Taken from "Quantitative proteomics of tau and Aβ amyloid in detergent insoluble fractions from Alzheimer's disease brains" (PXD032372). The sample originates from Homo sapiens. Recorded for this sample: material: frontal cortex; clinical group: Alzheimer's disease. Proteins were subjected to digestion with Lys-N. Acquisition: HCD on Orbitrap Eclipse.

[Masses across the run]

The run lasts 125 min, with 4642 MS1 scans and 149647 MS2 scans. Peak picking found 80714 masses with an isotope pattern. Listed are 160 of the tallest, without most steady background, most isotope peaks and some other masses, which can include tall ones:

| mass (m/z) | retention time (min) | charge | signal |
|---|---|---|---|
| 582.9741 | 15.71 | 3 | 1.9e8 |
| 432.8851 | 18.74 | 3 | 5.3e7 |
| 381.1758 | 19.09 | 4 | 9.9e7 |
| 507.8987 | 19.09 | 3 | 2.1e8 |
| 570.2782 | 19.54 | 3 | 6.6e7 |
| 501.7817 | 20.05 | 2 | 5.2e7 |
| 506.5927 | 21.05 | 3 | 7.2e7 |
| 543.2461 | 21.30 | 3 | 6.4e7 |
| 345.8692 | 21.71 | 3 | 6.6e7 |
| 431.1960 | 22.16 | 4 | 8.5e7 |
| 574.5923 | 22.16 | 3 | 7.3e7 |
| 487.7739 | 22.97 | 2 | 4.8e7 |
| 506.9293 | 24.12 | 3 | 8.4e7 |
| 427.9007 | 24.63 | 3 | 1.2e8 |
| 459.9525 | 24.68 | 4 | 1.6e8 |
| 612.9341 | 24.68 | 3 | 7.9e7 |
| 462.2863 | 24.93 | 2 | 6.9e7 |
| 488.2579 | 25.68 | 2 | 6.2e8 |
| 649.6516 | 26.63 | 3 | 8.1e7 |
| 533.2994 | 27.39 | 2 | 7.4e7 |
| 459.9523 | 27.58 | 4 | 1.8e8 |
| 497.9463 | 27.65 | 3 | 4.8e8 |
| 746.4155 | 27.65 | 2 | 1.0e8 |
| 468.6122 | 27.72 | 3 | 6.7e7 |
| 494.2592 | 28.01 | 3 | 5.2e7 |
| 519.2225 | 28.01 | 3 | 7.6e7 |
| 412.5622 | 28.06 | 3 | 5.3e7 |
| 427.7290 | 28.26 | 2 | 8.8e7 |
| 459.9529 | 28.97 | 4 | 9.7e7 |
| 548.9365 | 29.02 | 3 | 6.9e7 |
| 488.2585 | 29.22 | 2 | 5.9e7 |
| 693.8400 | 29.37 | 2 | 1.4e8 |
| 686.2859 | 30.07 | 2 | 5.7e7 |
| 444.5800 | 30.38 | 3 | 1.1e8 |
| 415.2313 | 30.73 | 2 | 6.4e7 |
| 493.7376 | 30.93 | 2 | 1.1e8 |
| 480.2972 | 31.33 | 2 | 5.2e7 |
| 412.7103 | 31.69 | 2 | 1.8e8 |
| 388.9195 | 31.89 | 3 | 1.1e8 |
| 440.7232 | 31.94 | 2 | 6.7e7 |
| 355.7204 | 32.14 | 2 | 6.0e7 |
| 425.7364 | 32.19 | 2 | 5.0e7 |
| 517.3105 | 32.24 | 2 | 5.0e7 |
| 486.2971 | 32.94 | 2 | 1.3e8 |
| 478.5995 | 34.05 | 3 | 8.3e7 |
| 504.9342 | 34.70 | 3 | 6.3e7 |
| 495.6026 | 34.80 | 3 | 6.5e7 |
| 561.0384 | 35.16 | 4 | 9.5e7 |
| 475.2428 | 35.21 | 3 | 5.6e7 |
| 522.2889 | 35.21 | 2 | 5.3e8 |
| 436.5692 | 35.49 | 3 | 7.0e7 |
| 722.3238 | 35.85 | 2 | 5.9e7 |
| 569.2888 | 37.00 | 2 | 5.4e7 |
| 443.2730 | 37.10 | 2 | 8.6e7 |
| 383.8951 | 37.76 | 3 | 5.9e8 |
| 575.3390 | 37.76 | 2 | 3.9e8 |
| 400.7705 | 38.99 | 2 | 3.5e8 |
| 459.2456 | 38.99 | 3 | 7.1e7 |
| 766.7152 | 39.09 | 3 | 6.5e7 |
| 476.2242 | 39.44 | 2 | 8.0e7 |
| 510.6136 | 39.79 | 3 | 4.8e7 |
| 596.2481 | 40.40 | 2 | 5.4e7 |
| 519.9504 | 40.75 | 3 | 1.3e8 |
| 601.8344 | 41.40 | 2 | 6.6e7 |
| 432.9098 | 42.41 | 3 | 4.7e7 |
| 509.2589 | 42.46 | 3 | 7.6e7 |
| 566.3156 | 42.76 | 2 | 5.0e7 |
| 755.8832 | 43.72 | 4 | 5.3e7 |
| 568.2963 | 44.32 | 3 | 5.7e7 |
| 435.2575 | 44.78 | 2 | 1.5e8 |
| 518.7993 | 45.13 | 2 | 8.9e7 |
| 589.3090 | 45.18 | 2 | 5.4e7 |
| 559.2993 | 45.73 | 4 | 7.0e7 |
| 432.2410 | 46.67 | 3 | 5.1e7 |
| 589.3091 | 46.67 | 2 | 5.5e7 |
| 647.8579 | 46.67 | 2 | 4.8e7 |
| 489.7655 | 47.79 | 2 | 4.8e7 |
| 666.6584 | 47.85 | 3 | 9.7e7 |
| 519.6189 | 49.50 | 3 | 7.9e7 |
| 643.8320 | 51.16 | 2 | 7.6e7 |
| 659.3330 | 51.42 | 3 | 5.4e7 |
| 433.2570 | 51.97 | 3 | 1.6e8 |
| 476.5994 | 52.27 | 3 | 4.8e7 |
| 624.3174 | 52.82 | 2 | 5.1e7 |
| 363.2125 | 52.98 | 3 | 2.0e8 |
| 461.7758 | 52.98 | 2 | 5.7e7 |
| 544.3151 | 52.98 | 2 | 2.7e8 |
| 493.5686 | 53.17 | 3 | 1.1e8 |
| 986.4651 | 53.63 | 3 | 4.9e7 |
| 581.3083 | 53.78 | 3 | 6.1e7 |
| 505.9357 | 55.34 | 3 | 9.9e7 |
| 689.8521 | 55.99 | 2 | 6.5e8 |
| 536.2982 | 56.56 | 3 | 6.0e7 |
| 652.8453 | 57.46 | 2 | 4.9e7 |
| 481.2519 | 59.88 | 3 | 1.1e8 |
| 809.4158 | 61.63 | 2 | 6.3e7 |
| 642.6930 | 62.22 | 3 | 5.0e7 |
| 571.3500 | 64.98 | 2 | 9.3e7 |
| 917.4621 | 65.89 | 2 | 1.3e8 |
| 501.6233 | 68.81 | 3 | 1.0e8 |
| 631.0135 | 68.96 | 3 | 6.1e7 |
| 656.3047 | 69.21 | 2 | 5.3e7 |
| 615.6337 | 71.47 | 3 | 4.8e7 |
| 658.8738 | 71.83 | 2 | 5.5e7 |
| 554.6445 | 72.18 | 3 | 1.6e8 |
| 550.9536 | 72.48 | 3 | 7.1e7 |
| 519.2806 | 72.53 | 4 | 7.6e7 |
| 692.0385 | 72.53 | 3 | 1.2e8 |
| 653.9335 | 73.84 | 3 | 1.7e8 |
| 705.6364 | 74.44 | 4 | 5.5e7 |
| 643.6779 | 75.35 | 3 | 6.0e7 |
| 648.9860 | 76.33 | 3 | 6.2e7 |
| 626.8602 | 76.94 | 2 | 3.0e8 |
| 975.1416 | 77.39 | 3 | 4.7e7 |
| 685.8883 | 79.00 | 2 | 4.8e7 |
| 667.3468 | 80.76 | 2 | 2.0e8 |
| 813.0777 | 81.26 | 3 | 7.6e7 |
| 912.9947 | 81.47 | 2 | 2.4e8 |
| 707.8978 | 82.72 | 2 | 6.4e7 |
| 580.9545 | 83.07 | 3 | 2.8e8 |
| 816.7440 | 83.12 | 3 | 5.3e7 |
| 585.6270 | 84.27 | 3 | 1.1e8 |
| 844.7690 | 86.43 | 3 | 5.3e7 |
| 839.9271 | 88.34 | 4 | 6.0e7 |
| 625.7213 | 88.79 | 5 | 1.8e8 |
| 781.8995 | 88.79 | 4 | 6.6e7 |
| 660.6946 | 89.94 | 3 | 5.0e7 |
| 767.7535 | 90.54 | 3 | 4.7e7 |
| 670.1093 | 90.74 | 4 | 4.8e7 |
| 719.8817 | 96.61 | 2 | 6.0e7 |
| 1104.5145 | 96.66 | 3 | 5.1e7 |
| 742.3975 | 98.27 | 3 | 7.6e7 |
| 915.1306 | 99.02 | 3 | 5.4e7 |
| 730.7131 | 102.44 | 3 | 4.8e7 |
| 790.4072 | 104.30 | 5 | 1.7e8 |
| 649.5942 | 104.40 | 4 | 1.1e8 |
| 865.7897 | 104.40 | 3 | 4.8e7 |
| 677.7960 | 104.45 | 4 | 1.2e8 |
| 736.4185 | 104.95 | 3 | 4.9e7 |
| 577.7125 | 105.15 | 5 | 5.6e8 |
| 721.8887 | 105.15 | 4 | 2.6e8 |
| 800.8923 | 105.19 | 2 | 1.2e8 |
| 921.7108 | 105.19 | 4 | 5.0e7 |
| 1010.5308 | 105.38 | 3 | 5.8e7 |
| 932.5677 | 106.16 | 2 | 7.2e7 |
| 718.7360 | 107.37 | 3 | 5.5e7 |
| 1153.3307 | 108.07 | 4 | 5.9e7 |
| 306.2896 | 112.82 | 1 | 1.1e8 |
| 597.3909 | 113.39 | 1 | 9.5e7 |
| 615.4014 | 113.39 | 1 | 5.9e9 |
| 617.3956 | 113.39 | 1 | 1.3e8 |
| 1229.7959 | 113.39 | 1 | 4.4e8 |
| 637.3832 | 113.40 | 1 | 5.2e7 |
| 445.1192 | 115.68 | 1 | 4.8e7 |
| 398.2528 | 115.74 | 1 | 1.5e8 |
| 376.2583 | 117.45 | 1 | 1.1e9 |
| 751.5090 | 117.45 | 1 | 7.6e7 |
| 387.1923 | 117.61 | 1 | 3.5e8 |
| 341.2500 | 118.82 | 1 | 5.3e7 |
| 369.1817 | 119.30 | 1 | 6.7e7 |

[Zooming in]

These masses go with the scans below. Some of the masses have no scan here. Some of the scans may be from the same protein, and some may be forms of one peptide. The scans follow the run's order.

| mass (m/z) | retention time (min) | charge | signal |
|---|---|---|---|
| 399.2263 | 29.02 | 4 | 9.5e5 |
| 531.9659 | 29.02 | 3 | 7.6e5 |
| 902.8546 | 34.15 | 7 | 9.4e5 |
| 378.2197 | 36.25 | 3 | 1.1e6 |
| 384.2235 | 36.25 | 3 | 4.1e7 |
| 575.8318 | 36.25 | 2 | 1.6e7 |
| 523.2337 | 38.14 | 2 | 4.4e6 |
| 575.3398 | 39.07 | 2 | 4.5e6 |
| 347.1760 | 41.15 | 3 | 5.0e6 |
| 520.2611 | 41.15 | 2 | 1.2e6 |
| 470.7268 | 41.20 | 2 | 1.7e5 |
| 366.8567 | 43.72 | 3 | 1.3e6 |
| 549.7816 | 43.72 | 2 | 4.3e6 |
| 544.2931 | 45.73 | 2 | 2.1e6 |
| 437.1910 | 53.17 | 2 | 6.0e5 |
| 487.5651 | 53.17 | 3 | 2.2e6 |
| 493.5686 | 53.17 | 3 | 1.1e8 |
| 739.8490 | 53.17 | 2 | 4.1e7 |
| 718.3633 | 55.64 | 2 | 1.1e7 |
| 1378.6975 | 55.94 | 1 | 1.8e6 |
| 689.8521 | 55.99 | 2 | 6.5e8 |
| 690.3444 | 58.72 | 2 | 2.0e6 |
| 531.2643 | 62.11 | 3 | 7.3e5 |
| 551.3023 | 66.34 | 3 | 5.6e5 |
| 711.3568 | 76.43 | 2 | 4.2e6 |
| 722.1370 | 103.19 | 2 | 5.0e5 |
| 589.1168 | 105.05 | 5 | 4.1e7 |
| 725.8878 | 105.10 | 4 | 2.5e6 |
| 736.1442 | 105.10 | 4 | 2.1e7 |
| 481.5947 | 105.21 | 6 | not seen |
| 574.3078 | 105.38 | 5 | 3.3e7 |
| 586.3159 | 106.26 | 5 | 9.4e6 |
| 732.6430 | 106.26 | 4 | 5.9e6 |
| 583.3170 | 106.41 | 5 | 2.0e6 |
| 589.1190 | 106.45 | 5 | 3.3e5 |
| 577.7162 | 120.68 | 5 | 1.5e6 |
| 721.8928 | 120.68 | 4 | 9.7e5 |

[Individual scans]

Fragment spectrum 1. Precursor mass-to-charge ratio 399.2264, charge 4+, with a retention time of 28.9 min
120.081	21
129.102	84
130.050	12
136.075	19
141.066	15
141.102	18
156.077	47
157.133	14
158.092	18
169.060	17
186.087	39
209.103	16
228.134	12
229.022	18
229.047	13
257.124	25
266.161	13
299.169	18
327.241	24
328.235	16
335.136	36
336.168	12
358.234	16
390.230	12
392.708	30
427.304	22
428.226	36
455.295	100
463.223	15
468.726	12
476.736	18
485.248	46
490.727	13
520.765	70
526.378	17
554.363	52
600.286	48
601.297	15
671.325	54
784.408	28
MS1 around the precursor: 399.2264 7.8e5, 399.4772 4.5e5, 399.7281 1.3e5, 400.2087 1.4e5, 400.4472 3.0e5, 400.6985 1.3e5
Call: KVVAGVANALAHKYH[Oxidation]
Probability: 45%
Also possible: KVVAGVANALAH[Oxidation]KYH (confidence 5%)
Too few site-determining ions to place the modification firmly.
Identified fragments (first sequence): 455.295 [b5], 520.765 [y9²⁺], 671.325 [y5], 554.363 [b6], 600.286 [y4], 485.248 [y8²⁺], 186.087 [internal AN], 428.226 [y7²⁺], 335.136 [y2], 392.708 [y6²⁺], 784.408 [y6], 257.124 [internal ANA], 327.241 [b3], 427.304 [a5], 136.075 [imm. Y], 476.736 [y8-NH3²⁺], 299.169 [internal NAL], 158.092 [internal AN-CO], 209.103 [internal AH], 463.223 [y3], 266.161 [internal HK], 336.168 [y5²⁺], 228.134 [internal VAG]

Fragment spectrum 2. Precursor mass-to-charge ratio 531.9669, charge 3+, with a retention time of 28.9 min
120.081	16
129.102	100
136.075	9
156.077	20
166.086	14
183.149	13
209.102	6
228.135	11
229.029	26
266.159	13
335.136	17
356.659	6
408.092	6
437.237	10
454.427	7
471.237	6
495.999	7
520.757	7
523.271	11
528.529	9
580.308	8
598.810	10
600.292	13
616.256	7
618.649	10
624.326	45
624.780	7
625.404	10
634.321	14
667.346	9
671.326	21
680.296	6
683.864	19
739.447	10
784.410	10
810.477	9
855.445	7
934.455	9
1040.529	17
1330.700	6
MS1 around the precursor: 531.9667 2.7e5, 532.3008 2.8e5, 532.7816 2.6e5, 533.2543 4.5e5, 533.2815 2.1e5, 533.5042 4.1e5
Call: KVVAGVANALAHKYH[Oxidation]
Probability: 25%
Also possible: KVVAGVANALAH[Oxidation]KYH (confidence 20%)
Too few site-determining ions to place the modification firmly.
Identified fragments (first sequence): 671.326 [y5], 683.864 [y13²⁺], 1040.529 [y9], 335.136 [y2], 634.321 [y12²⁺], 600.292 [y4], 228.135 [internal VAG], 784.410 [y6], 739.447 [b8], 625.404 [b7], 598.810 [y11²⁺], 810.477 [b9], 136.075 [imm. Y], 855.445 [y7]

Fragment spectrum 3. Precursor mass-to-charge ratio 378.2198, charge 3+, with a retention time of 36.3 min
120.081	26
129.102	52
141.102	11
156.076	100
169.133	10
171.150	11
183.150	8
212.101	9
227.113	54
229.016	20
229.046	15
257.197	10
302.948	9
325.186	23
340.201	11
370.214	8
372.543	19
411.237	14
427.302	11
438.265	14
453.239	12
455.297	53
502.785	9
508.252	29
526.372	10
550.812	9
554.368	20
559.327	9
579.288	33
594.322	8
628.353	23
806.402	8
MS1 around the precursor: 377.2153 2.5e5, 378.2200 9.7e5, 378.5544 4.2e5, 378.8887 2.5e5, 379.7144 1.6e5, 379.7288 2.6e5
Call: KVVAGVAN[Ammonia-loss]ALAH
Probability: 75%
Identified fragments: 156.076 [y1], 227.113 [y2], 455.297 [b5], 579.288 [y6], 508.252 [y5], 554.368 [b6], 372.543 [precursor-NH3³⁺], 411.237 [y4], 438.265 [b5-NH3], 453.239 [y10²⁺], 340.201 [y3], 427.302 [a5], 526.372 [a6], 502.785 [y11²⁺], 806.402 [y9]

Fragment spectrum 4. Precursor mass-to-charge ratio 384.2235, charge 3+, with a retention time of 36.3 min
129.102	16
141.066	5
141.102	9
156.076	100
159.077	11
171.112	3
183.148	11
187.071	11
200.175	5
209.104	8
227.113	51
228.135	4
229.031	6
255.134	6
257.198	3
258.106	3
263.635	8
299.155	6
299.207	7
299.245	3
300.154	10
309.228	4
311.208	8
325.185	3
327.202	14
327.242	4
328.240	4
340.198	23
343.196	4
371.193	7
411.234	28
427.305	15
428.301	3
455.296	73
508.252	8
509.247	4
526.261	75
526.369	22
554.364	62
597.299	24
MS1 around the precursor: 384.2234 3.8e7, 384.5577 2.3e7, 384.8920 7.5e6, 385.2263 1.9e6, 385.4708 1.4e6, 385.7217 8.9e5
Call: KVVAGVAN[Deamidated]ALAH
Probability: 99%
Identified fragments: 156.076 [y1], 526.261 [y5], 455.296 [b5], 554.364 [b6], 227.113 [y2], 411.234 [y4], 597.299 [y6], 340.198 [y3], 526.369 [a6], 427.305 [a5], 327.202 [internal VVAG], 187.071 [internal AN[Deamidated]], 159.077 [internal AN[Deamidated]-CO], 300.154 [internal N[Deamidated]AL], 263.635 [y5²⁺], 209.104 [y2-H2O], 371.193 [internal AN[Deamidated]AL], 299.155 [y6²⁺], 200.175 [a2], 309.228 [b3-H2O], 228.135 [internal VAG], 327.242 [b3], 299.245 [a3], 258.106 [internal AN[Deamidated]A], 171.112 [internal VA]

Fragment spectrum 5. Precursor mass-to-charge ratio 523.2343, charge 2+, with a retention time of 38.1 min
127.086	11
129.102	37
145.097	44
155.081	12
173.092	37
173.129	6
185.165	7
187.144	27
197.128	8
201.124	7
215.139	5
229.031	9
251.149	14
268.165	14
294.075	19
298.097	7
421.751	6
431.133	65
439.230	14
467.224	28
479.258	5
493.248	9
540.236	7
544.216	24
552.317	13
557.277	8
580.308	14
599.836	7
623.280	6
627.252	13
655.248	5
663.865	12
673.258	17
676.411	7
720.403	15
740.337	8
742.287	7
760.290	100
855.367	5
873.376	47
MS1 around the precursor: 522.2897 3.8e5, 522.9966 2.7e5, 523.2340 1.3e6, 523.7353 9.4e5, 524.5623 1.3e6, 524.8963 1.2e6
Call: ATLSELHC[Carbamidomethyl]D
Probability: 99%
Identified fragments: 760.290 [y6], 431.133 [y3], 873.376 [y7], 145.097 [a2], 173.092 [b2], 467.224 [internal SELH], 187.144 [internal TL-CO], 544.216 [y4], 294.075 [y2], 673.258 [y5], 251.149 [internal LH], 268.165 [b3-H2O], 155.081 [b2-H2O], 197.128 [internal TL-H2O], 298.097 [internal HC[Carbamidomethyl]], 742.287 [y6-H2O], 201.124 [internal LS], 173.129 [internal LS-CO], 855.367 [y7-H2O], 215.139 [internal TL], 655.248 [y5-H2O]

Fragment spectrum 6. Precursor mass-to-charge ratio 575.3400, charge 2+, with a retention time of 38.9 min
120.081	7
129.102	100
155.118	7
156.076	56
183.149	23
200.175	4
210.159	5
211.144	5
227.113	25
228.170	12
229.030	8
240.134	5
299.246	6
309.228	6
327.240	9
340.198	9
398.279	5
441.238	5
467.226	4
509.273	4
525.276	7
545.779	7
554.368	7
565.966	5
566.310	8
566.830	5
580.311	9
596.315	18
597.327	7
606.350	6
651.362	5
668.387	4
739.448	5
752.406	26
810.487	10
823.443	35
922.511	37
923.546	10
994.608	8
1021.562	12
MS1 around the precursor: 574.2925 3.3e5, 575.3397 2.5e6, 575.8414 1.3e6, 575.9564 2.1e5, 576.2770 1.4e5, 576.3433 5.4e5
Compared with scan 4, the neutral mass is about 0.98 Da lighter. Recurring here: scan 4's b3, b6, y1, y2 and y3. Shifted by that mass: scan 4's y5 to 525.276, y6 to 596.315.
Call: KVVAGVANALAH
Probability: 99%
Identified fragments: 156.076 [y1], 922.511 [y10], 823.443 [y9], 752.406 [y8], 227.113 [y2], 596.315 [y6], 228.170 [b2], 810.487 [b9], 340.198 [y3], 327.240 [b3], 994.608 [b11], 525.276 [y5], 554.368 [b6], 299.246 [a3], 309.228 [b3-H2O], 210.159 [b2-H2O], 566.830 [precursor-NH3²⁺], 739.448 [b8], 211.144 [b2-NH3], 398.279 [b4], 200.175 [a2]

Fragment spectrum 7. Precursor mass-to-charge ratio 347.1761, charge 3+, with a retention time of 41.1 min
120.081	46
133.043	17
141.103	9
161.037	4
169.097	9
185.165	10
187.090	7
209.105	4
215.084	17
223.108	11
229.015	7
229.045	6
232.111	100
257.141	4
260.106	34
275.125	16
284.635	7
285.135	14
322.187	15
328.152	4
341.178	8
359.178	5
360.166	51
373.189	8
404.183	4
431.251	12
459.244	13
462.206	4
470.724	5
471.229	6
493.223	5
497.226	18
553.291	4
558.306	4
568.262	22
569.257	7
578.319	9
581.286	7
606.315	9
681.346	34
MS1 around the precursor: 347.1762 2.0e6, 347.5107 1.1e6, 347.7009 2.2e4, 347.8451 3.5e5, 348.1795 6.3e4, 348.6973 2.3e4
Call: VC[Carbamidomethyl]VLAHHFG
Probability: 99%
Identified fragments: 232.111 [a2], 360.166 [y3], 120.081 [imm. F], 681.346 [y6], 260.106 [b2], 568.262 [y5], 497.226 [y4], 133.043 [imm. C(cam)], 275.125 [internal HH], 322.187 [internal LAH], 285.135 [internal HF], 459.244 [internal LAHH], 223.108 [y2], 341.178 [y6²⁺], 373.189 [internal C[Carbamidomethyl]VL], 284.635 [y5²⁺], 471.229 [y8²⁺ 13C], 359.178 [b3], 470.724 [y8²⁺], 257.141 [internal HF-CO], 209.105 [internal AH]

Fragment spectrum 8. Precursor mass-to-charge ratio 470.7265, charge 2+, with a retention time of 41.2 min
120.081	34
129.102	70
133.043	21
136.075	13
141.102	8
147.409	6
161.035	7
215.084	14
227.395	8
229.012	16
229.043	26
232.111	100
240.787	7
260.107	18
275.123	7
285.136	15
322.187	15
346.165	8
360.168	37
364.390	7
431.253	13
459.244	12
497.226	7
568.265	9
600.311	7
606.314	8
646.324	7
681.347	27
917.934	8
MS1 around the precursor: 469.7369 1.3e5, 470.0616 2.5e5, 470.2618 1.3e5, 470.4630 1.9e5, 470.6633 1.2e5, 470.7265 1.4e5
Against scan 7, this peptide measures about 99.07 Da lighter. Shared peaks include scan 7's y3, y4, y5 and y6. Shifted by that mass: scan 7's b3 to 260.107 (b2 here).
Call: C[Carbamidomethyl]VLAHHFG
Probability: 99%
Identified fragments: 232.111 [a2], 360.168 [y3], 120.081 [imm. F], 681.347 [y6], 133.043 [a1], 260.107 [b2], 285.136 [internal HF], 322.187 [internal LAH], 459.244 [internal LAHH], 568.265 [y5], 346.165 [internal AHH], 497.226 [y4], 275.123 [internal HH]

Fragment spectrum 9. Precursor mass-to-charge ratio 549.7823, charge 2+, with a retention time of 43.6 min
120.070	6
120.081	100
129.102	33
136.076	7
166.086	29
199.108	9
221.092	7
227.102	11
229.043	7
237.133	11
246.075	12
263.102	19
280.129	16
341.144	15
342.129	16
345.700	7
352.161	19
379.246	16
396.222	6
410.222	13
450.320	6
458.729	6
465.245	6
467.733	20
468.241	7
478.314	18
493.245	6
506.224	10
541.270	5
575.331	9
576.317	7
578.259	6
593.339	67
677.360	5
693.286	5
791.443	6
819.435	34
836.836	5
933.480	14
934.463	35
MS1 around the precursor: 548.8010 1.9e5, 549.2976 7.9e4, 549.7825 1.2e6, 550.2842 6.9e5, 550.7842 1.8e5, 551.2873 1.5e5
Call: KLHVDPENF
Probability: 99%
Identified fragments: 120.081 [imm. F], 593.339 [b5], 819.435 [b7], 166.086 [y1], 263.102 [y2-NH3], 352.161 [internal HVD], 478.314 [b4], 280.129 [y2], 342.129 [internal DPE], 379.246 [b3], 341.144 [internal PEN], 933.480 [b8], 410.222 [b7²⁺], 227.102 [internal PE], 237.133 [internal HV], 506.224 [y4], 199.108 [internal PE-CO], 575.331 [b5-H2O], 345.700 [b6²⁺], 576.317 [b5-NH3], 791.443 [a7], 450.320 [a4], 458.729 [b8-NH3²⁺], 465.245 [internal LHVD], 541.270 [precursor-NH3²⁺]

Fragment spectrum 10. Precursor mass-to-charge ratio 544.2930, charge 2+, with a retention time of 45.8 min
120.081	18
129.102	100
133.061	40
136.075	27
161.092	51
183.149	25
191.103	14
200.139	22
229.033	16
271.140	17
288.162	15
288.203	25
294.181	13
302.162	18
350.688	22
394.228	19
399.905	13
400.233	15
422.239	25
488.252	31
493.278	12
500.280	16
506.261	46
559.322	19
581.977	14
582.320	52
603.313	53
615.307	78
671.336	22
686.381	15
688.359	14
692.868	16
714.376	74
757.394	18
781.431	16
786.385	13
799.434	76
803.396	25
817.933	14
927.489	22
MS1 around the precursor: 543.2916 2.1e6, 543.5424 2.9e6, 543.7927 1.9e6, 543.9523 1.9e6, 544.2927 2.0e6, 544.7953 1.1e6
Call: KEFTPPVQAA
Probability: 99%
Identified fragments: 799.434 [b7], 603.313 [b5], 582.320 [y6], 161.092 [y2], 506.261 [b4], 488.252 [b4-H2O], 422.239 [internal PPVQ], 350.688 [b6²⁺], 927.489 [b8], 302.162 [b5²⁺], 120.081 [imm. F], 271.140 [y3-H2O], 781.431 [b7-H2O], 294.181 [internal PPV], 493.278 [internal PPVQA]

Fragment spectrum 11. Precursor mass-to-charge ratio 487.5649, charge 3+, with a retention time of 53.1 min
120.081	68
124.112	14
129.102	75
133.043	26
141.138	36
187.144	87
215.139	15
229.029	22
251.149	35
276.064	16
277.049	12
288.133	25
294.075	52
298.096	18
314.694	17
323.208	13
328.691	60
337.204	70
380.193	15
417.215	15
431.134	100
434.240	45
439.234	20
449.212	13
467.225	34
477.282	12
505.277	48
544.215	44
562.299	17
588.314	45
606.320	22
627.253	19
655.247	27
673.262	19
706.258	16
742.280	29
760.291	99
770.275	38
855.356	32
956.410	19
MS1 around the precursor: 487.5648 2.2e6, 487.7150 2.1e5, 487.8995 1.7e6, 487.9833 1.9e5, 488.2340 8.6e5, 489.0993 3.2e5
Call: no reliable match

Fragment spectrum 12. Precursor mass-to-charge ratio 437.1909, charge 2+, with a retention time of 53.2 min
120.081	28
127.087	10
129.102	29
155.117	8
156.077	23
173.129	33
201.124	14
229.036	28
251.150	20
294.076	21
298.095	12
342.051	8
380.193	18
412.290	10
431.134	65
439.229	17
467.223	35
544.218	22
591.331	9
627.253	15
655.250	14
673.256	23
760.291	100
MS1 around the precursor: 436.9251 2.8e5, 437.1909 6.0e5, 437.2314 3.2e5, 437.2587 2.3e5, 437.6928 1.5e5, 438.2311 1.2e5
Against scan 5, this peptide measures about 172.09 Da lighter. The peaks in common include that scan's y2, y3, y4, y5 and y6.
Call: LSELHC[Carbamidomethyl]D
Probability: 98%
Identified fragments: 760.291 [y6], 431.134 [y3], 467.223 [internal SELH], 173.129 [a2], 673.256 [y5], 544.218 [y4], 294.076 [y2], 251.150 [internal LH], 380.193 [internal ELH], 655.250 [y5-H2O], 201.124 [b2], 298.095 [internal HC[Carbamidomethyl]]

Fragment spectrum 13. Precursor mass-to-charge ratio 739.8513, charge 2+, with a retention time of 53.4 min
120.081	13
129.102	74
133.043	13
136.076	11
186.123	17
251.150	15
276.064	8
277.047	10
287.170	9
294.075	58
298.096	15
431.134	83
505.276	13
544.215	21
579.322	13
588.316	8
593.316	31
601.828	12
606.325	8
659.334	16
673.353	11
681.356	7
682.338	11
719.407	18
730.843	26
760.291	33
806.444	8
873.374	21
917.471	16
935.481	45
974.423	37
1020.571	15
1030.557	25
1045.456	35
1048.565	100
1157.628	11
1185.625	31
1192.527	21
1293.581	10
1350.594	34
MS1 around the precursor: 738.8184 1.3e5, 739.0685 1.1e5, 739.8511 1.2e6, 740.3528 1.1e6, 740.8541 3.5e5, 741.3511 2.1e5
Relative to scan 5, the neutral mass is about 433.23 Da heavier. The peaks in common include scan 5's y2, y3, y4, y6 and y7. Moved by the same mass: scan 5's b2 to 606.325 (b6 here).
Call: KGTFATLSELHC[Carbamidomethyl]D
Probability: 99%
Identified fragments: 1048.565 [b10], 431.134 [y3], 294.075 [y2], 935.481 [b9], 974.423 [y8], 1045.456 [y9], 1350.594 [y12], 760.291 [y6], 1185.625 [b11], 593.316 [b11²⁺], 730.843 [precursor-H2O²⁺], 1030.557 [b10-H2O], 544.215 [y4], 1192.527 [y10], 873.374 [y7], 719.407 [b7], 186.123 [b2], 917.471 [b9-H2O], 298.096 [internal HC[Carbamidomethyl]], 251.150 [internal LH], 1020.571 [a10], 505.276 [b5], 120.081 [imm. F], 133.043 [imm. C(cam)], 1157.628 [a11], 1293.581 [y11], 287.170 [b3], 806.444 [b8], 606.325 [b6], 588.316 [b6-H2O], 276.064 [y2-H2O]

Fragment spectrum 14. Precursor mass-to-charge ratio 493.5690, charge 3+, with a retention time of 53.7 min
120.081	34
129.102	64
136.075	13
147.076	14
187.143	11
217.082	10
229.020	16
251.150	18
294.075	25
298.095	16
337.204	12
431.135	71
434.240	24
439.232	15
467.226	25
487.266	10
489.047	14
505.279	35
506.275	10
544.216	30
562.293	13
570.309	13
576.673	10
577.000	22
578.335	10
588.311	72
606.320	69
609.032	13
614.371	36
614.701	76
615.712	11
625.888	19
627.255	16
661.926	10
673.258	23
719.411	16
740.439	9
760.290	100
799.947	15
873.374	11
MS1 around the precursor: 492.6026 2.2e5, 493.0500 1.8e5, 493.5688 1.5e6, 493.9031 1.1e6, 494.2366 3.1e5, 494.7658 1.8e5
Same neutral mass as scan 13, in a different charge state and at about the same time. Shared peaks include that scan's b5, b6, b7, y2, y3, y4, y6 and y7.
Call: KGTFATLSELHC[Carbamidomethyl]D
Probability: 99%
Identified fragments: 760.290 [y6], 588.311 [b6-H2O], 431.135 [y3], 606.320 [b6], 505.279 [b5], 120.081 [imm. F], 544.216 [y4], 467.226 [internal SELH], 294.075 [y2], 434.240 [b4], 673.258 [y5], 251.150 [internal LH], 719.411 [b7], 298.095 [internal HC[Carbamidomethyl]], 873.374 [y7], 487.266 [b5-H2O], 217.082 [internal SE]

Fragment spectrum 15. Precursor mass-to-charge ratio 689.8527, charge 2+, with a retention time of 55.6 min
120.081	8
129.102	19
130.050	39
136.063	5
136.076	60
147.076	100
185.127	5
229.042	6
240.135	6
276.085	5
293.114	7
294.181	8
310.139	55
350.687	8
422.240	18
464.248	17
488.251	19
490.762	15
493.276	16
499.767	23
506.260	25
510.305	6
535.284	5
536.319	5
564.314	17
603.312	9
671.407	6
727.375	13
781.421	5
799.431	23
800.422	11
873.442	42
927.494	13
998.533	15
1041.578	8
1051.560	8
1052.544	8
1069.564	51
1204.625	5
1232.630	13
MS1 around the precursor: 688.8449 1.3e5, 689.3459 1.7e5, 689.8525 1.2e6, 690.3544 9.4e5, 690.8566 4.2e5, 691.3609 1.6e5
Against scan 10, the neutral mass is about 291.12 Da heavier. The peaks in common include that scan's b4, b5, b6²⁺, b7 and b8. Shifted by that mass: scan 10's y6 to 873.442 (y8 here).
Call: KEFTPPVQAAYQ
Probability: 99%
Identified fragments: 147.076 [y1], 136.076 [imm. Y], 310.139 [y2], 1069.564 [b10], 873.442 [y8], 130.050 [y1-NH3], 506.260 [b4], 499.767 [b9²⁺], 799.431 [b7], 488.251 [b4-H2O], 422.240 [internal PPVQ], 464.248 [b8²⁺], 564.314 [internal PPVQAA], 493.276 [internal PPVQA], 490.762 [b9-H2O²⁺], 998.533 [b9], 1232.630 [b11], 927.494 [b8], 603.312 [b5], 350.687 [b6²⁺], 1051.560 [b10-H2O], 294.181 [internal PPV], 1052.544 [b10-NH3], 120.081 [imm. F], 293.114 [y2-NH3], 240.135 [b2-H2O], 1204.625 [a11], 535.284 [b10²⁺], 781.421 [b7-H2O]

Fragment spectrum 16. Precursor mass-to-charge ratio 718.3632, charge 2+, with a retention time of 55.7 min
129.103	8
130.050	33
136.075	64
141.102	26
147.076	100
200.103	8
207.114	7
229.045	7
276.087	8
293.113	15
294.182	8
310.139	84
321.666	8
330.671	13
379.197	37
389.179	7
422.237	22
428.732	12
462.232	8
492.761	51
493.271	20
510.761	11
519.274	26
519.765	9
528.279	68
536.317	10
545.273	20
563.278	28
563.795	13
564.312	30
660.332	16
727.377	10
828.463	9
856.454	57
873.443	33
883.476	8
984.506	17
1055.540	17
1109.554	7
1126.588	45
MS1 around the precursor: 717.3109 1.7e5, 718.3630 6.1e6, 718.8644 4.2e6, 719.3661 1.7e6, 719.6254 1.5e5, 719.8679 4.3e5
Compared with scan 15, this peptide measures about 57.02 Da heavier. The peaks in common include that scan's y1, y2 and y8. Moved by the same mass, divided by the ion's charge: that scan's b4 to 563.278 (b5 here), b5 to 660.332 (b6 here), b6²⁺ to 379.197 (b7²⁺ here), b7 to 856.454 (b8 here), b8 to 984.506 (b9 here).
Call: GKEFTPPVQAAYQ
Probability: 65%
Also possible: KE[Carbamidomethyl]FTPPVQAAYQ (confidence 20%)
The evidence is split between these peptides.
Identified fragments (first sequence): 147.076 [y1], 310.139 [y2], 528.279 [b10²⁺], 136.075 [imm. Y], 856.454 [b8], 492.761 [b9²⁺], 1126.588 [b11], 379.197 [b7²⁺], 873.443 [y8], 130.050 [y1-NH3], 564.312 [internal PPVQAA], 563.278 [b5], 519.274 [b10-H2O²⁺], 422.237 [internal PPVQ], 545.273 [b5-H2O], 984.506 [b9], 1055.540 [b10], 660.332 [b6], 293.113 [y2-NH3], 330.671 [b6²⁺], 563.795 [b11²⁺], 428.732 [b8²⁺], 828.463 [a8], 519.765 [b10-NH3²⁺], 462.232 [b4], 294.182 [internal PPV], 200.103 [internal QA], 321.666 [b6-H2O²⁺], 1109.554 [b11-NH3]

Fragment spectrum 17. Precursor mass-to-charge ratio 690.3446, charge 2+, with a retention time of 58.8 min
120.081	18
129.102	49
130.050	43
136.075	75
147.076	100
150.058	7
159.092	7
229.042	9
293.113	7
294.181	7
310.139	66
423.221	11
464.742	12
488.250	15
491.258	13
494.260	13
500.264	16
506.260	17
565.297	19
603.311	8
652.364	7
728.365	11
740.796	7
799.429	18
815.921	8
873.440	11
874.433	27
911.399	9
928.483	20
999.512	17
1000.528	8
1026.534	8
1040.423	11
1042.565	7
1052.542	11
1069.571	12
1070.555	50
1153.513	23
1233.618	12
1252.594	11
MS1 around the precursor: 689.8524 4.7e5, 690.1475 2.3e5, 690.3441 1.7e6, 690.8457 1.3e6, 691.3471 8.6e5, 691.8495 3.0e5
Compared with scan 15, the neutral mass is about 0.98 Da heavier. Recurring here: scan 15's b4, b5, b7, y1 and y2. Shifted by that mass, divided by the ion's charge: scan 15's b8 to 928.483, b8²⁺ to 464.742, b9 to 999.512, b9²⁺ to 500.264, b10 to 1070.555.
Call: KEFTPPVQ[Deamidated]AAYQ
Probability: 98%
Identified fragments: 147.076 [y1], 136.075 [imm. Y], 310.139 [y2], 1070.555 [b10], 130.050 [y1-NH3], 874.433 [y8], 928.483 [b8], 565.297 [internal PPVQ[Deamidated]AA], 120.081 [imm. F], 799.429 [b7], 999.512 [b9], 506.260 [b4], 500.264 [b9²⁺], 488.250 [b4-H2O], 491.258 [b9-H2O²⁺], 494.260 [internal PPVQ[Deamidated]A], 1233.618 [b11], 464.742 [b8²⁺], 423.221 [internal PPVQ[Deamidated]], 1052.542 [b10-H2O], 603.311 [b5], 294.181 [internal PPV], 293.113 [y2-NH3]

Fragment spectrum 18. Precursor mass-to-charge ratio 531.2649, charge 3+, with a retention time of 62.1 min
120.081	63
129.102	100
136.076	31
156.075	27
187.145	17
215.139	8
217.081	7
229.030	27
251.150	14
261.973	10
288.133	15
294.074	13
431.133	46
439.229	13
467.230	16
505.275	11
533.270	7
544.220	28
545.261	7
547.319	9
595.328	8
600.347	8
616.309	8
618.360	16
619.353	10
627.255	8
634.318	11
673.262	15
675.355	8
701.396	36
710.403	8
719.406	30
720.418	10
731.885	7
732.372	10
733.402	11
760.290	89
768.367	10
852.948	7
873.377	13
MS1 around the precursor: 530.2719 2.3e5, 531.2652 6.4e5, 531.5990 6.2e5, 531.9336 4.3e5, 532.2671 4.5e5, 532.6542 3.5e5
Against scan 13, this peptide measures about 113.08 Da heavier. The peaks in common include scan 13's y2, y3, y4, y6 and y7. Moved by the same mass: scan 13's b5 to 618.360 (b6 here), b6 to 719.406 (b7 here).
Call: LKGTFATLSELHC[Carbamidomethyl]D
Probability: 99%
Identified fragments: 760.290 [y6], 120.081 [imm. F], 431.133 [y3], 701.396 [b7-H2O], 719.406 [b7], 544.220 [y4], 187.145 [internal TL-CO], 618.360 [b6], 673.262 [y5], 251.150 [internal LH], 873.377 [y7], 294.074 [y2], 547.319 [b5], 600.347 [b6-H2O], 215.139 [internal TL], 217.081 [internal SE]

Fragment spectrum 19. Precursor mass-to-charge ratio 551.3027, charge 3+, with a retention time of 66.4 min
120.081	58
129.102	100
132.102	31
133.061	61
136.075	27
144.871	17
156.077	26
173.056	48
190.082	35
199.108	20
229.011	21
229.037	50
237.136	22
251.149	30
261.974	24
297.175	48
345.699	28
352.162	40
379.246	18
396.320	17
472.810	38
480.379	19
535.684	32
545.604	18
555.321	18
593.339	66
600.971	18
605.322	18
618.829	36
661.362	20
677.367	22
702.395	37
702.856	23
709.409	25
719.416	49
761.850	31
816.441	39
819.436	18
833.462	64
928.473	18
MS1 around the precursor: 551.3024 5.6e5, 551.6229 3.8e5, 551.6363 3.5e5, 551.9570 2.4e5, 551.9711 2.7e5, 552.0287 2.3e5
Against scan 9, this peptide measures about 553.34 Da heavier. The peaks in common include scan 9's b3, b5, b6²⁺ and b7. Moved by the same mass: scan 9's y1 to 719.416 (y6 here), y2 to 833.462 (y7 here).
Call: KLHVDPENFRLLGN
Probability: 99%
Identified fragments: 593.339 [b5], 833.462 [y7], 133.061 [y1], 120.081 [imm. F], 719.416 [y6], 173.056 [y2-NH3], 297.175 [b5²⁺], 352.162 [internal HVD], 816.441 [y7-NH3], 702.395 [y6-NH3], 618.829 [b10²⁺], 190.082 [y2], 251.149 [internal LH], 345.699 [b6²⁺], 237.136 [internal HV], 379.246 [b3], 819.436 [b7], 555.321 [y5-NH3]

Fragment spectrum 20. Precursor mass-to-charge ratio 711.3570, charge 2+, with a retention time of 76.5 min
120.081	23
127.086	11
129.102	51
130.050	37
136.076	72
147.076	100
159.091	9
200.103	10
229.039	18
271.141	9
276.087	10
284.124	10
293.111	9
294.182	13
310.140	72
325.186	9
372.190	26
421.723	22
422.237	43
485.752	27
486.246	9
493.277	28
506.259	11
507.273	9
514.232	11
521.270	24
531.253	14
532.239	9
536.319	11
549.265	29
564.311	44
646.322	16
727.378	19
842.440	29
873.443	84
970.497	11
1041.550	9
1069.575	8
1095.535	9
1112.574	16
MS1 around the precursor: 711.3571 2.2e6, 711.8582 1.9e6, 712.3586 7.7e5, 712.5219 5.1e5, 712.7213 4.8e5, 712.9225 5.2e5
Compared with scan 15, the neutral mass is about 43.01 Da heavier. Shared peaks include that scan's y1, y2 and y8. Moved by the same mass, divided by the ion's charge: scan 15's b4 to 549.265, b5 to 646.322, b6²⁺ to 372.190, b7 to 842.440, b8 to 970.497.
Call: [Carbamyl]-KEFTPPVQAAYQ
Probability: 55%
Identified fragments: 147.076 [y1], 873.443 [y8], 310.140 [y2], 136.076 [imm. Y], 564.311 [internal PPVQAA], 422.237 [internal PPVQ], 130.050 [y1-NH3], 842.440 [b7], 549.265 [b4], 493.277 [internal PPVQA], 485.752 [b8²⁺], 372.190 [b6²⁺], 521.270 [b9²⁺], 120.081 [imm. F], 421.723 [b7²⁺], 1112.574 [b10], 646.322 [b5], 531.253 [b4-H2O], 294.182 [internal PPV], 970.497 [b8], 200.103 [internal QA], 284.124 [b2-NH3], 325.186 [internal PVQ], 1095.535 [b10-NH3], 293.111 [y2-NH3], 271.141 [internal QAA], 532.239 [b4-NH3]

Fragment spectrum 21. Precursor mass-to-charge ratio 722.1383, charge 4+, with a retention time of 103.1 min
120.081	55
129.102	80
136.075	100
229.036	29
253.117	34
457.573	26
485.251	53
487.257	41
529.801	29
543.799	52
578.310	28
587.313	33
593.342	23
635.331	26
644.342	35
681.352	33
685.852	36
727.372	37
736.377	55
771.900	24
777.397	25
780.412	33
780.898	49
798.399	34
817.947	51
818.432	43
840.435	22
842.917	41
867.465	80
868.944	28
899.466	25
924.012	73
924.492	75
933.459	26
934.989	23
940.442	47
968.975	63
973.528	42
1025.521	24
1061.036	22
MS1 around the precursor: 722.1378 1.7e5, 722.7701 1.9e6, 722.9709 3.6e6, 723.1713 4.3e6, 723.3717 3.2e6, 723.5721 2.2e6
Call: KLHVDPENFRLLGN[Deamidated]VLVC[Carbamidomethyl]VLAHHFG
Probability: 45%
Also possible: KLHVDPEN[Deamidated]FRLLGNVLVC[Carbamidomethyl]VLAHHFG (confidence 35%)
Too few site-determining ions to place the modification firmly.
Identified fragments (first sequence): 867.465 [b15²⁺], 924.012 [b16²⁺], 120.081 [imm. F], 817.947 [b14²⁺], 940.442 [y8], 973.528 [b17²⁺], 780.412 [y7], 681.352 [y6], 1025.521 [y18-NH3²⁺], 593.342 [b5]

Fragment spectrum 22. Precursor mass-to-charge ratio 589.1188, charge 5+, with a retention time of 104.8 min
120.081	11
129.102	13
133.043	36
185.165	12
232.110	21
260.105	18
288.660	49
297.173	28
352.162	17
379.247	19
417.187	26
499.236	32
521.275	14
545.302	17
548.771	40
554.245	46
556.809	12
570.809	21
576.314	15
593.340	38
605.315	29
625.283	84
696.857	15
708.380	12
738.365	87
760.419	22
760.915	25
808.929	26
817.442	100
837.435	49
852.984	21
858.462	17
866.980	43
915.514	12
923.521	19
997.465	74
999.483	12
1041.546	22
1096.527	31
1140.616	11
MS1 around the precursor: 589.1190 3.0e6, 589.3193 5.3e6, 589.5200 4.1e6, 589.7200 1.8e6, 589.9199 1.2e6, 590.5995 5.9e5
Against scan 19, this peptide measures about 1289.67 Da heavier. Shared peaks include scan 19's b3, b5 and b5²⁺.
Call: KLHVDPENFRLLGNVLVC[Carbamidomethyl]VLAHH[Carbamidomethyl]FG
Probability: 65%
Identified fragments: 817.442 [b14²⁺], 738.365 [y6], 625.283 [y5], 997.465 [y8], 837.435 [y7], 288.660 [b5-NH3²⁺], 554.245 [y4], 866.980 [b15²⁺], 548.771 [y9²⁺], 593.340 [b5], 133.043 [imm. C(cam)], 499.236 [y8²⁺], 1096.527 [y9], 605.315 [y10²⁺], 297.173 [b5²⁺], 808.929 [b14-NH3²⁺], 417.187 [y3], 760.915 [b13²⁺ 13C], 760.419 [b13²⁺], 232.110 [internal VC[Carbamidomethyl]-CO], 923.521 [b16²⁺], 379.247 [b3], 260.105 [internal VC[Carbamidomethyl]], 352.162 [internal HVD], 858.462 [b15-NH3²⁺], 545.302 [b14³⁺], 576.314 [b5-NH3], 708.380 [y18³⁺], 120.081 [imm. F]

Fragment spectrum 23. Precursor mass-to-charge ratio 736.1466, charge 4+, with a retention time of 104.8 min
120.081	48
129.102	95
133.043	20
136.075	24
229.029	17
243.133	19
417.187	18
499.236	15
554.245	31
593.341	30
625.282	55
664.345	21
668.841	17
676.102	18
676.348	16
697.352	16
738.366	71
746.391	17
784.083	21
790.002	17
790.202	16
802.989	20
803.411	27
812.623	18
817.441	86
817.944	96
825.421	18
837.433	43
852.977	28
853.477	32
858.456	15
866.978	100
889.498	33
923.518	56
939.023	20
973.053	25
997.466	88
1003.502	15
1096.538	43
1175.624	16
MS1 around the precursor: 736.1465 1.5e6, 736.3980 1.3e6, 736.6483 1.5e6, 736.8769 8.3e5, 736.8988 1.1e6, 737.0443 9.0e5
Call: KLHVDPENFRLLGNVLVC[Carbamidomethyl]VLAHH[Carbamidomethyl]FG
Probability: 35%
Identified fragments: 866.978 [b15²⁺], 817.944 [b14²⁺ 13C], 997.466 [y8], 817.441 [b14²⁺], 738.366 [y6], 923.518 [b16²⁺], 625.282 [y5], 120.081 [imm. F], 1096.538 [y9], 837.433 [y7], 554.245 [y4], 593.341 [b5], 973.053 [b17²⁺], 133.043 [imm. C(cam)], 417.187 [y3], 499.236 [y8²⁺], 858.456 [b15-NH3²⁺]

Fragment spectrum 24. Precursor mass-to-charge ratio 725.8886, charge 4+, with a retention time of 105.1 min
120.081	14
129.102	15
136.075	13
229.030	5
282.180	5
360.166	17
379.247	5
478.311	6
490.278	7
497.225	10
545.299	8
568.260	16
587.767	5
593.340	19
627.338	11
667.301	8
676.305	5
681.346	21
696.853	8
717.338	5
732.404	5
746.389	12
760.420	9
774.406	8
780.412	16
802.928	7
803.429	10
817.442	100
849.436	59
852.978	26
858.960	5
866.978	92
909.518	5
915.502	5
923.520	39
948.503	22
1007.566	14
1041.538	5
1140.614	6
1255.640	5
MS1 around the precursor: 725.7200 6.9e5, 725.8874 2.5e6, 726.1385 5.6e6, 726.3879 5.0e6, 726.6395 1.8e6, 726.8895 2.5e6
Call: unassigned

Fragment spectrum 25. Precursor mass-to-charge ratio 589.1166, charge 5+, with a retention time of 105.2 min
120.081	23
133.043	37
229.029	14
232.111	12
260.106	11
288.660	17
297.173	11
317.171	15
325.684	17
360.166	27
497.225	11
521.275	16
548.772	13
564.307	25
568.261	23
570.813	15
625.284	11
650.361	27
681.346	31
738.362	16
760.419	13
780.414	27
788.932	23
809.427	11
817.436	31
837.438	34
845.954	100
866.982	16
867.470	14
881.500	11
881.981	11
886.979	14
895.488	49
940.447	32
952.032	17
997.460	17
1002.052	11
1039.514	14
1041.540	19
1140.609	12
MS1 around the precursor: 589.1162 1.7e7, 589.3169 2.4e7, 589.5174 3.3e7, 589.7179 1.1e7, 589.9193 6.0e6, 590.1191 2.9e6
Call: KLH[Carbamidomethyl]VDPENFRLLGNVLVC[Carbamidomethyl]VLAHHFG
Probability: 35%
Also possible: K[Carbamidomethyl]LHVDPENFRLLGNVLVC[Carbamidomethyl]VLAHHFG (confidence 15%); KLHVD[Carbamidomethyl]PENFRLLGNVLVC[Carbamidomethyl]VLAHHFG (confidence 15%); [Carbamidomethyl]-KLHVDPENFRLLGNVLVC[Carbamidomethyl]VLAHHFG (confidence 10%)
Too few site-determining ions to place the modification firmly.
Identified fragments (first sequence): 845.954 [b14²⁺], 895.488 [b15²⁺], 133.043 [imm. C(cam)], 837.438 [b14-NH3²⁺], 940.447 [y8], 681.346 [y6], 650.361 [b5], 780.414 [y7], 360.166 [y3], 564.307 [b14³⁺], 568.261 [y5], 788.932 [b13²⁺], 120.081 [imm. F], 952.032 [b16²⁺], 325.684 [b5²⁺], 317.171 [b5-NH3²⁺], 886.979 [b15-NH3²⁺], 1039.514 [y9], 760.419 [b12²⁺], 232.111 [internal VC[Carbamidomethyl]-CO], 260.106 [internal VC[Carbamidomethyl]], 497.225 [y4]

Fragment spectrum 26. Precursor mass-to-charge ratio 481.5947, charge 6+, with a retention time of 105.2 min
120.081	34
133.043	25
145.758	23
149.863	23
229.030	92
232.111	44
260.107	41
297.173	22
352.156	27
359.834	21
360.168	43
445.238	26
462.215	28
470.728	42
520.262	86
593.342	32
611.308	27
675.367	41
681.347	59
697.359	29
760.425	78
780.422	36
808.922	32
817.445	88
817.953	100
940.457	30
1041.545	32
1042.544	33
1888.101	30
Against scan 7, this peptide measures about 1845.02 Da heavier. Recurring here: scan 7's y3, y6 and y8²⁺.
Call: KLHVDPENFRLLGNVLVC[Carbamidomethyl]VLAHHFG
Probability: 90%
Identified fragments: 817.953 [b14²⁺ 13C], 817.445 [b14²⁺], 520.262 [y9²⁺], 760.425 [b13²⁺], 681.347 [y6], 232.111 [internal VC[Carbamidomethyl]-CO], 360.168 [y3], 470.728 [y8²⁺], 675.367 [b11²⁺], 260.107 [internal VC[Carbamidomethyl]], 780.422 [y7], 120.081 [imm. F], 593.342 [b5], 940.457 [y8], 133.043 [imm. C(cam)], 297.173 [b5²⁺]

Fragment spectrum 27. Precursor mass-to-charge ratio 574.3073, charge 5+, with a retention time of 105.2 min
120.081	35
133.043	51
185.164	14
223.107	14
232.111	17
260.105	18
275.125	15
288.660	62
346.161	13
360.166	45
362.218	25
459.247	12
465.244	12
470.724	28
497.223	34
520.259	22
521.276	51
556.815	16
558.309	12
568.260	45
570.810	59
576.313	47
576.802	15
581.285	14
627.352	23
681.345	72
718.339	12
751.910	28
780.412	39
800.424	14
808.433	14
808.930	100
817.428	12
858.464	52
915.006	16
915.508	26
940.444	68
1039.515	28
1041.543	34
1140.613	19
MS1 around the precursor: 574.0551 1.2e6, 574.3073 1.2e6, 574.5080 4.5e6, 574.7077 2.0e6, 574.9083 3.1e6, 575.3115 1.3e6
Call: unidentified

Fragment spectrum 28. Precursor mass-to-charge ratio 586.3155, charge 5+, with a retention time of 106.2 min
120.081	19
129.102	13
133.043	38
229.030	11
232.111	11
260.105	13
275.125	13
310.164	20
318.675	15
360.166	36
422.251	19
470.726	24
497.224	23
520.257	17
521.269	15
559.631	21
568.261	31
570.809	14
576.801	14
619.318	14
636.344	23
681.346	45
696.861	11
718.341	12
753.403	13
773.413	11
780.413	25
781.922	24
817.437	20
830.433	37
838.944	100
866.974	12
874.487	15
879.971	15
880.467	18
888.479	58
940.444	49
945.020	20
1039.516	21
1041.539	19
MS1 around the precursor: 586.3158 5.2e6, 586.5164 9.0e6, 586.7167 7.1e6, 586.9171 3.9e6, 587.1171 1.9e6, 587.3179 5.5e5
Against scan 26, this peptide measures about 43.02 Da heavier. Shared peaks include scan 26's y3, y6, y7, y8, y8²⁺ and y9²⁺. Shifted by that mass, divided by the ion's charge: scan 26's b5 to 636.344, b5²⁺ to 318.675, b13²⁺ to 781.922, b14²⁺ to 838.944.
Call: [Carbamyl]-KLHVDPENFRLLGNVLVC[Carbamidomethyl]VLAHHFG
Probability: 65%
Identified fragments: 838.944 [b14²⁺], 888.479 [b15²⁺], 940.444 [y8], 681.346 [y6], 133.043 [imm. C(cam)], 830.433 [b14-NH3²⁺], 360.166 [y3], 568.261 [y5], 780.413 [y7], 781.922 [b13²⁺], 470.726 [y8²⁺], 497.224 [y4], 636.344 [b5], 559.631 [b14³⁺], 1039.516 [y9], 945.020 [b16²⁺], 310.164 [b5-NH3²⁺], 120.081 [imm. F], 422.251 [b3], 880.467 [b15-NH3²⁺ 13C], 520.257 [y9²⁺], 879.971 [b15-NH3²⁺], 318.675 [b5²⁺], 576.801 [y10²⁺], 619.318 [b5-NH3], 260.105 [internal VC[Carbamidomethyl]], 275.125 [internal HH], 232.111 [internal VC[Carbamidomethyl]-CO], 773.413 [b13-NH3²⁺]

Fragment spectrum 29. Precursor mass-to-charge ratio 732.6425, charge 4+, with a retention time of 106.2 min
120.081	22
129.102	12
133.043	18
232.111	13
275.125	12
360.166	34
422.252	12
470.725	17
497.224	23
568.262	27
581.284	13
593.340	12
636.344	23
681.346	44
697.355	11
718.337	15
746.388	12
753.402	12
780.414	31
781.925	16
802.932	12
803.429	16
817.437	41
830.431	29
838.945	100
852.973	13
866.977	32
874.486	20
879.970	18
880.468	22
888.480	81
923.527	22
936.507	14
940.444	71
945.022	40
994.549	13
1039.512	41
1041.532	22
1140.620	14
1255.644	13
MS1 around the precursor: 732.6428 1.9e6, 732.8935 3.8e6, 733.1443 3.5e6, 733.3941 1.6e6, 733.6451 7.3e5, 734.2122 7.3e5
Call: [Carbamyl]-KLHVDPENFRLLGNVLVC[Carbamidomethyl]VLAHHFG
Probability: 30%
Identified fragments: 838.945 [b14²⁺], 888.480 [b15²⁺], 940.444 [y8], 681.346 [y6], 1039.512 [y9], 945.022 [b16²⁺], 360.166 [y3], 780.414 [y7], 830.431 [b14-NH3²⁺], 568.262 [y5], 497.224 [y4], 636.344 [b5], 880.468 [b15-NH3²⁺ 13C], 120.081 [imm. F], 133.043 [imm. C(cam)], 879.970 [b15-NH3²⁺], 470.725 [y8²⁺], 781.925 [b13²⁺], 936.507 [b16-NH3²⁺], 994.549 [b17²⁺], 275.125 [internal HH], 422.252 [b3]

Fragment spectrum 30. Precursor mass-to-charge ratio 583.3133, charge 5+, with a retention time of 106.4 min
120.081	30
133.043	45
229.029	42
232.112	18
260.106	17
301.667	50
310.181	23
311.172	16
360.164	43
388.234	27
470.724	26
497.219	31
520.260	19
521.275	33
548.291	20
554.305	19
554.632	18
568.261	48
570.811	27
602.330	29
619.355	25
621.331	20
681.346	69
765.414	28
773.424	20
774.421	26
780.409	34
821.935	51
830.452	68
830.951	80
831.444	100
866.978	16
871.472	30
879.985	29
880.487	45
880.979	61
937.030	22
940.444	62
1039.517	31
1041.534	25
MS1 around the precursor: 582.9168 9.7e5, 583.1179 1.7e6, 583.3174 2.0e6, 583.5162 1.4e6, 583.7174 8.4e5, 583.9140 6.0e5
Relative to scan 26, this peptide measures about 28.01 Da heavier. The peaks in common include scan 26's y3, y6, y7, y8, y8²⁺ and y9²⁺. Shifted by that mass, divided by the ion's charge: scan 26's b5²⁺ to 311.172, b13²⁺ to 774.421, b14²⁺ to 831.444.
Call: [Formyl]-KLHVDPENFRLLGNVLVC[Carbamidomethyl]VLAHHFG
Probability: 70%
Identified fragments: 831.444 [b14²⁺], 681.346 [y6], 940.444 [y8], 880.979 [b15²⁺], 568.261 [y5], 133.043 [imm. C(cam)], 360.164 [y3], 780.409 [y7], 497.219 [y4], 1039.517 [y9], 120.081 [imm. F], 602.330 [y16³⁺], 765.414 [b13-H2O²⁺], 774.421 [b13²⁺], 470.724 [y8²⁺], 621.331 [b5], 520.260 [y9²⁺], 232.112 [internal VC[Carbamidomethyl]-CO], 554.632 [b14³⁺], 260.106 [internal VC[Carbamidomethyl]], 311.172 [b5²⁺]

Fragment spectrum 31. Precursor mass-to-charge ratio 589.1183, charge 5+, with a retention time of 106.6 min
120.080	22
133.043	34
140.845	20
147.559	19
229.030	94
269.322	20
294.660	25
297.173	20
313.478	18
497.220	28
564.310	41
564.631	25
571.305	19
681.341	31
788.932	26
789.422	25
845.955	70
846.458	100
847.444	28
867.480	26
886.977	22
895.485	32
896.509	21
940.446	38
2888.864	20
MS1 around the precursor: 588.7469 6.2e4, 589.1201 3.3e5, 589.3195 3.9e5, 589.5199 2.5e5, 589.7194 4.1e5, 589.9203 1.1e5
Call: KLH[Carbamidomethyl]VDPENFRLLGNVLVC[Carbamidomethyl]VLAHHFG
Probability: 10%
Also possible: KLHVDPE[Carbamidomethyl]NFRLLGNVLVC[Carbamidomethyl]VLAHHFG (confidence 10%); K[Carbamidomethyl]LHVDPENFRLLGNVLVC[Carbamidomethyl]VLAHHFG (confidence 5%); KLHVD[Carbamidomethyl]PENFRLLGNVLVC[Carbamidomethyl]VLAHHFG (confidence 5%)
Too few site-determining ions to place the modification firmly.
Identified fragments (first sequence): 846.458 [b14²⁺ 13C], 845.955 [b14²⁺], 564.310 [b14³⁺], 940.446 [y8], 133.043 [imm. C(cam)], 895.485 [b15²⁺], 681.341 [y6], 497.220 [y4], 788.932 [b13²⁺], 120.080 [imm. F], 886.977 [b15-NH3²⁺]

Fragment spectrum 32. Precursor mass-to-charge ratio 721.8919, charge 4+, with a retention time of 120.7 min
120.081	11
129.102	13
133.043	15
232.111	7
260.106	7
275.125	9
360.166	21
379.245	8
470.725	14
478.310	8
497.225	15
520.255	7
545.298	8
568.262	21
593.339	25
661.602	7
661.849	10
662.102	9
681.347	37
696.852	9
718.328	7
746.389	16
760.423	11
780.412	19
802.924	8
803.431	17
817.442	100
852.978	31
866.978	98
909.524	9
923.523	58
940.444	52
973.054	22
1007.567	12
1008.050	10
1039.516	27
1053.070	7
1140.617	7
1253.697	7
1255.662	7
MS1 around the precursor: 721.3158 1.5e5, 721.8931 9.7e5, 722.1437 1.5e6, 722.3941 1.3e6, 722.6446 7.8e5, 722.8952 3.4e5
Same neutral mass as scan 26, in a different charge state, but 15 min later. Recurring here: that scan's b13²⁺, b14²⁺, y3, y6, y7, y8, y8²⁺ and y9²⁺.
Call: KLHVDPENFRLLGNVLVC[Carbamidomethyl]VLAHHFG
Probability: 99%
Identified fragments: 817.442 [b14²⁺], 866.978 [b15²⁺], 923.523 [b16²⁺], 940.444 [y8], 681.347 [y6], 1039.516 [y9], 593.339 [b5], 973.054 [b17²⁺], 568.262 [y5], 360.166 [y3], 780.412 [y7], 497.225 [y4], 133.043 [imm. C(cam)], 470.725 [y8²⁺], 120.081 [imm. F], 760.423 [b13²⁺], 275.125 [internal HH], 478.310 [b4], 545.298 [b14³⁺], 379.245 [b3], 520.255 [y9²⁺], 232.111 [internal VC[Carbamidomethyl]-CO], 1053.070 [b18²⁺], 260.106 [internal VC[Carbamidomethyl]]

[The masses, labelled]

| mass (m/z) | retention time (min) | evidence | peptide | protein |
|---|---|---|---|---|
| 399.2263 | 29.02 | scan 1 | KVVAGVANALAHKYH[Oxidation] (only a guess) | HBB (or a close relative), if the peptide is right |
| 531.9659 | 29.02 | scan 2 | KVVAGVANALAHKYH[Oxidation] (only a guess) | HBB (or a close relative), if the peptide is right |
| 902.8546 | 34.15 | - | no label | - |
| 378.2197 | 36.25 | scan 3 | KVVAGVAN[Ammonia-loss]ALAH (uncertain) | HBB (or a close relative), if the peptide is right |
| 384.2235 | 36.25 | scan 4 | KVVAGVAN[Deamidated]ALAH | HBB (or a close relative) |
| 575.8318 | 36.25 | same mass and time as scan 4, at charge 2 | KVVAGVAN[Deamidated]ALAH | HBB (or a close relative) |
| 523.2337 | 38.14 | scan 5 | ATLSELHC[Carbamidomethyl]D | HBB (or a close relative) |
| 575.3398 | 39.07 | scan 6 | KVVAGVANALAH | HBB (or a close relative) |
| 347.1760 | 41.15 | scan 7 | VC[Carbamidomethyl]VLAHHFG | HBB (or a close relative) |
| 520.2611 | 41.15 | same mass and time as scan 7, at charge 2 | VC[Carbamidomethyl]VLAHHFG | HBB (or a close relative) |
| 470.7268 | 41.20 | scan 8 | C[Carbamidomethyl]VLAHHFG | HBB (or a close relative) |
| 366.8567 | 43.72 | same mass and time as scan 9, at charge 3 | KLHVDPENF | HBB (or a close relative) |
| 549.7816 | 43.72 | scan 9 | KLHVDPENF | HBB (or a close relative) |
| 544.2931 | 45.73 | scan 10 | KEFTPPVQAA | HBB (or a close relative) |
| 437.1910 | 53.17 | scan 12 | LSELHC[Carbamidomethyl]D | HBB (or a close relative) |
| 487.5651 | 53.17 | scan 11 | no label | - |
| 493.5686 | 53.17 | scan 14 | KGTFATLSELHC[Carbamidomethyl]D | HBB (or a close relative) |
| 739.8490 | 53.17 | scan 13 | KGTFATLSELHC[Carbamidomethyl]D | HBB (or a close relative) |
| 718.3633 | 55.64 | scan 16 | GKEFTPPVQAAYQ (uncertain) | - |
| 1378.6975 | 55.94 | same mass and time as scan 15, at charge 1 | KEFTPPVQAAYQ | HBB (or a close relative) |
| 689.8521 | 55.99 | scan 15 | KEFTPPVQAAYQ | HBB (or a close relative) |
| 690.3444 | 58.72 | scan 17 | KEFTPPVQ[Deamidated]AAYQ | HBB (or a close relative) |
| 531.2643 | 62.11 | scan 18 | LKGTFATLSELHC[Carbamidomethyl]D | HBB (or a close relative) |
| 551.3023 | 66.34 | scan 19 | KLHVDPENFRLLGN | HBB (or a close relative) |
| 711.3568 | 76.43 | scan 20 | [Carbamyl]-KEFTPPVQAAYQ (uncertain) | HBB (or a close relative), if the peptide is right |
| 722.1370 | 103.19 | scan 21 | KLHVDPENFRLLGN[Deamidated]VLVC[Carbamidomethyl]VLAHHFG (site uncertain) | HBB (or a close relative) |
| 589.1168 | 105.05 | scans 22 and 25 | KLHVDPENFRLLGNVLVC[Carbamidomethyl]VLAHH[Carbamidomethyl]FG (uncertain) | HBB (or a close relative), if the peptide is right |
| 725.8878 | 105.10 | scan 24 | no label | - |
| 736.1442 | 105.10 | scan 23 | KLHVDPENFRLLGNVLVC[Carbamidomethyl]VLAHH[Carbamidomethyl]FG (only a guess) | HBB (or a close relative), if the peptide is right |
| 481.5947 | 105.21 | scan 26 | KLHVDPENFRLLGNVLVC[Carbamidomethyl]VLAHHFG | HBB (or a close relative) |
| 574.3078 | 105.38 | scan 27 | no label | - |
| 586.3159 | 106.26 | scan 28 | [Carbamyl]-KLHVDPENFRLLGNVLVC[Carbamidomethyl]VLAHHFG (uncertain) | HBB (or a close relative), if the peptide is right |
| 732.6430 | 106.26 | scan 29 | [Carbamyl]-KLHVDPENFRLLGNVLVC[Carbamidomethyl]VLAHHFG (only a guess) | HBB (or a close relative), if the peptide is right |
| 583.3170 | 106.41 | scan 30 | [Formyl]-KLHVDPENFRLLGNVLVC[Carbamidomethyl]VLAHHFG (uncertain) | HBB (or a close relative), if the peptide is right |
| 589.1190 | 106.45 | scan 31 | KLH[Carbamidomethyl]VDPENFRLLGNVLVC[Carbamidomethyl]VLAHHFG (only a guess) | HBB (or a close relative), if the peptide is right |
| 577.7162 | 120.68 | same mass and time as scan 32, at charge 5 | KLHVDPENFRLLGNVLVC[Carbamidomethyl]VLAHHFG | HBB (or a close relative) |
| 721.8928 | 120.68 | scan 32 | KLHVDPENFRLLGNVLVC[Carbamidomethyl]VLAHHFG | HBB (or a close relative) |

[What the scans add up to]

- Scans 4, 5, 6, 7, 8, 9, 10, 12, 13, 14, 15, 17, 18, 19, 21, 26 and 32: 12 peptides of Hemoglobin subunit beta (HBB, P68871). These scans cover residues 82-144 of its 147 residues. 4 of the peptides could also come from a close relative. Scans 1, 2, 3, 20, 22, 23, 25, 28, 29, 30 and 31 may belong here too.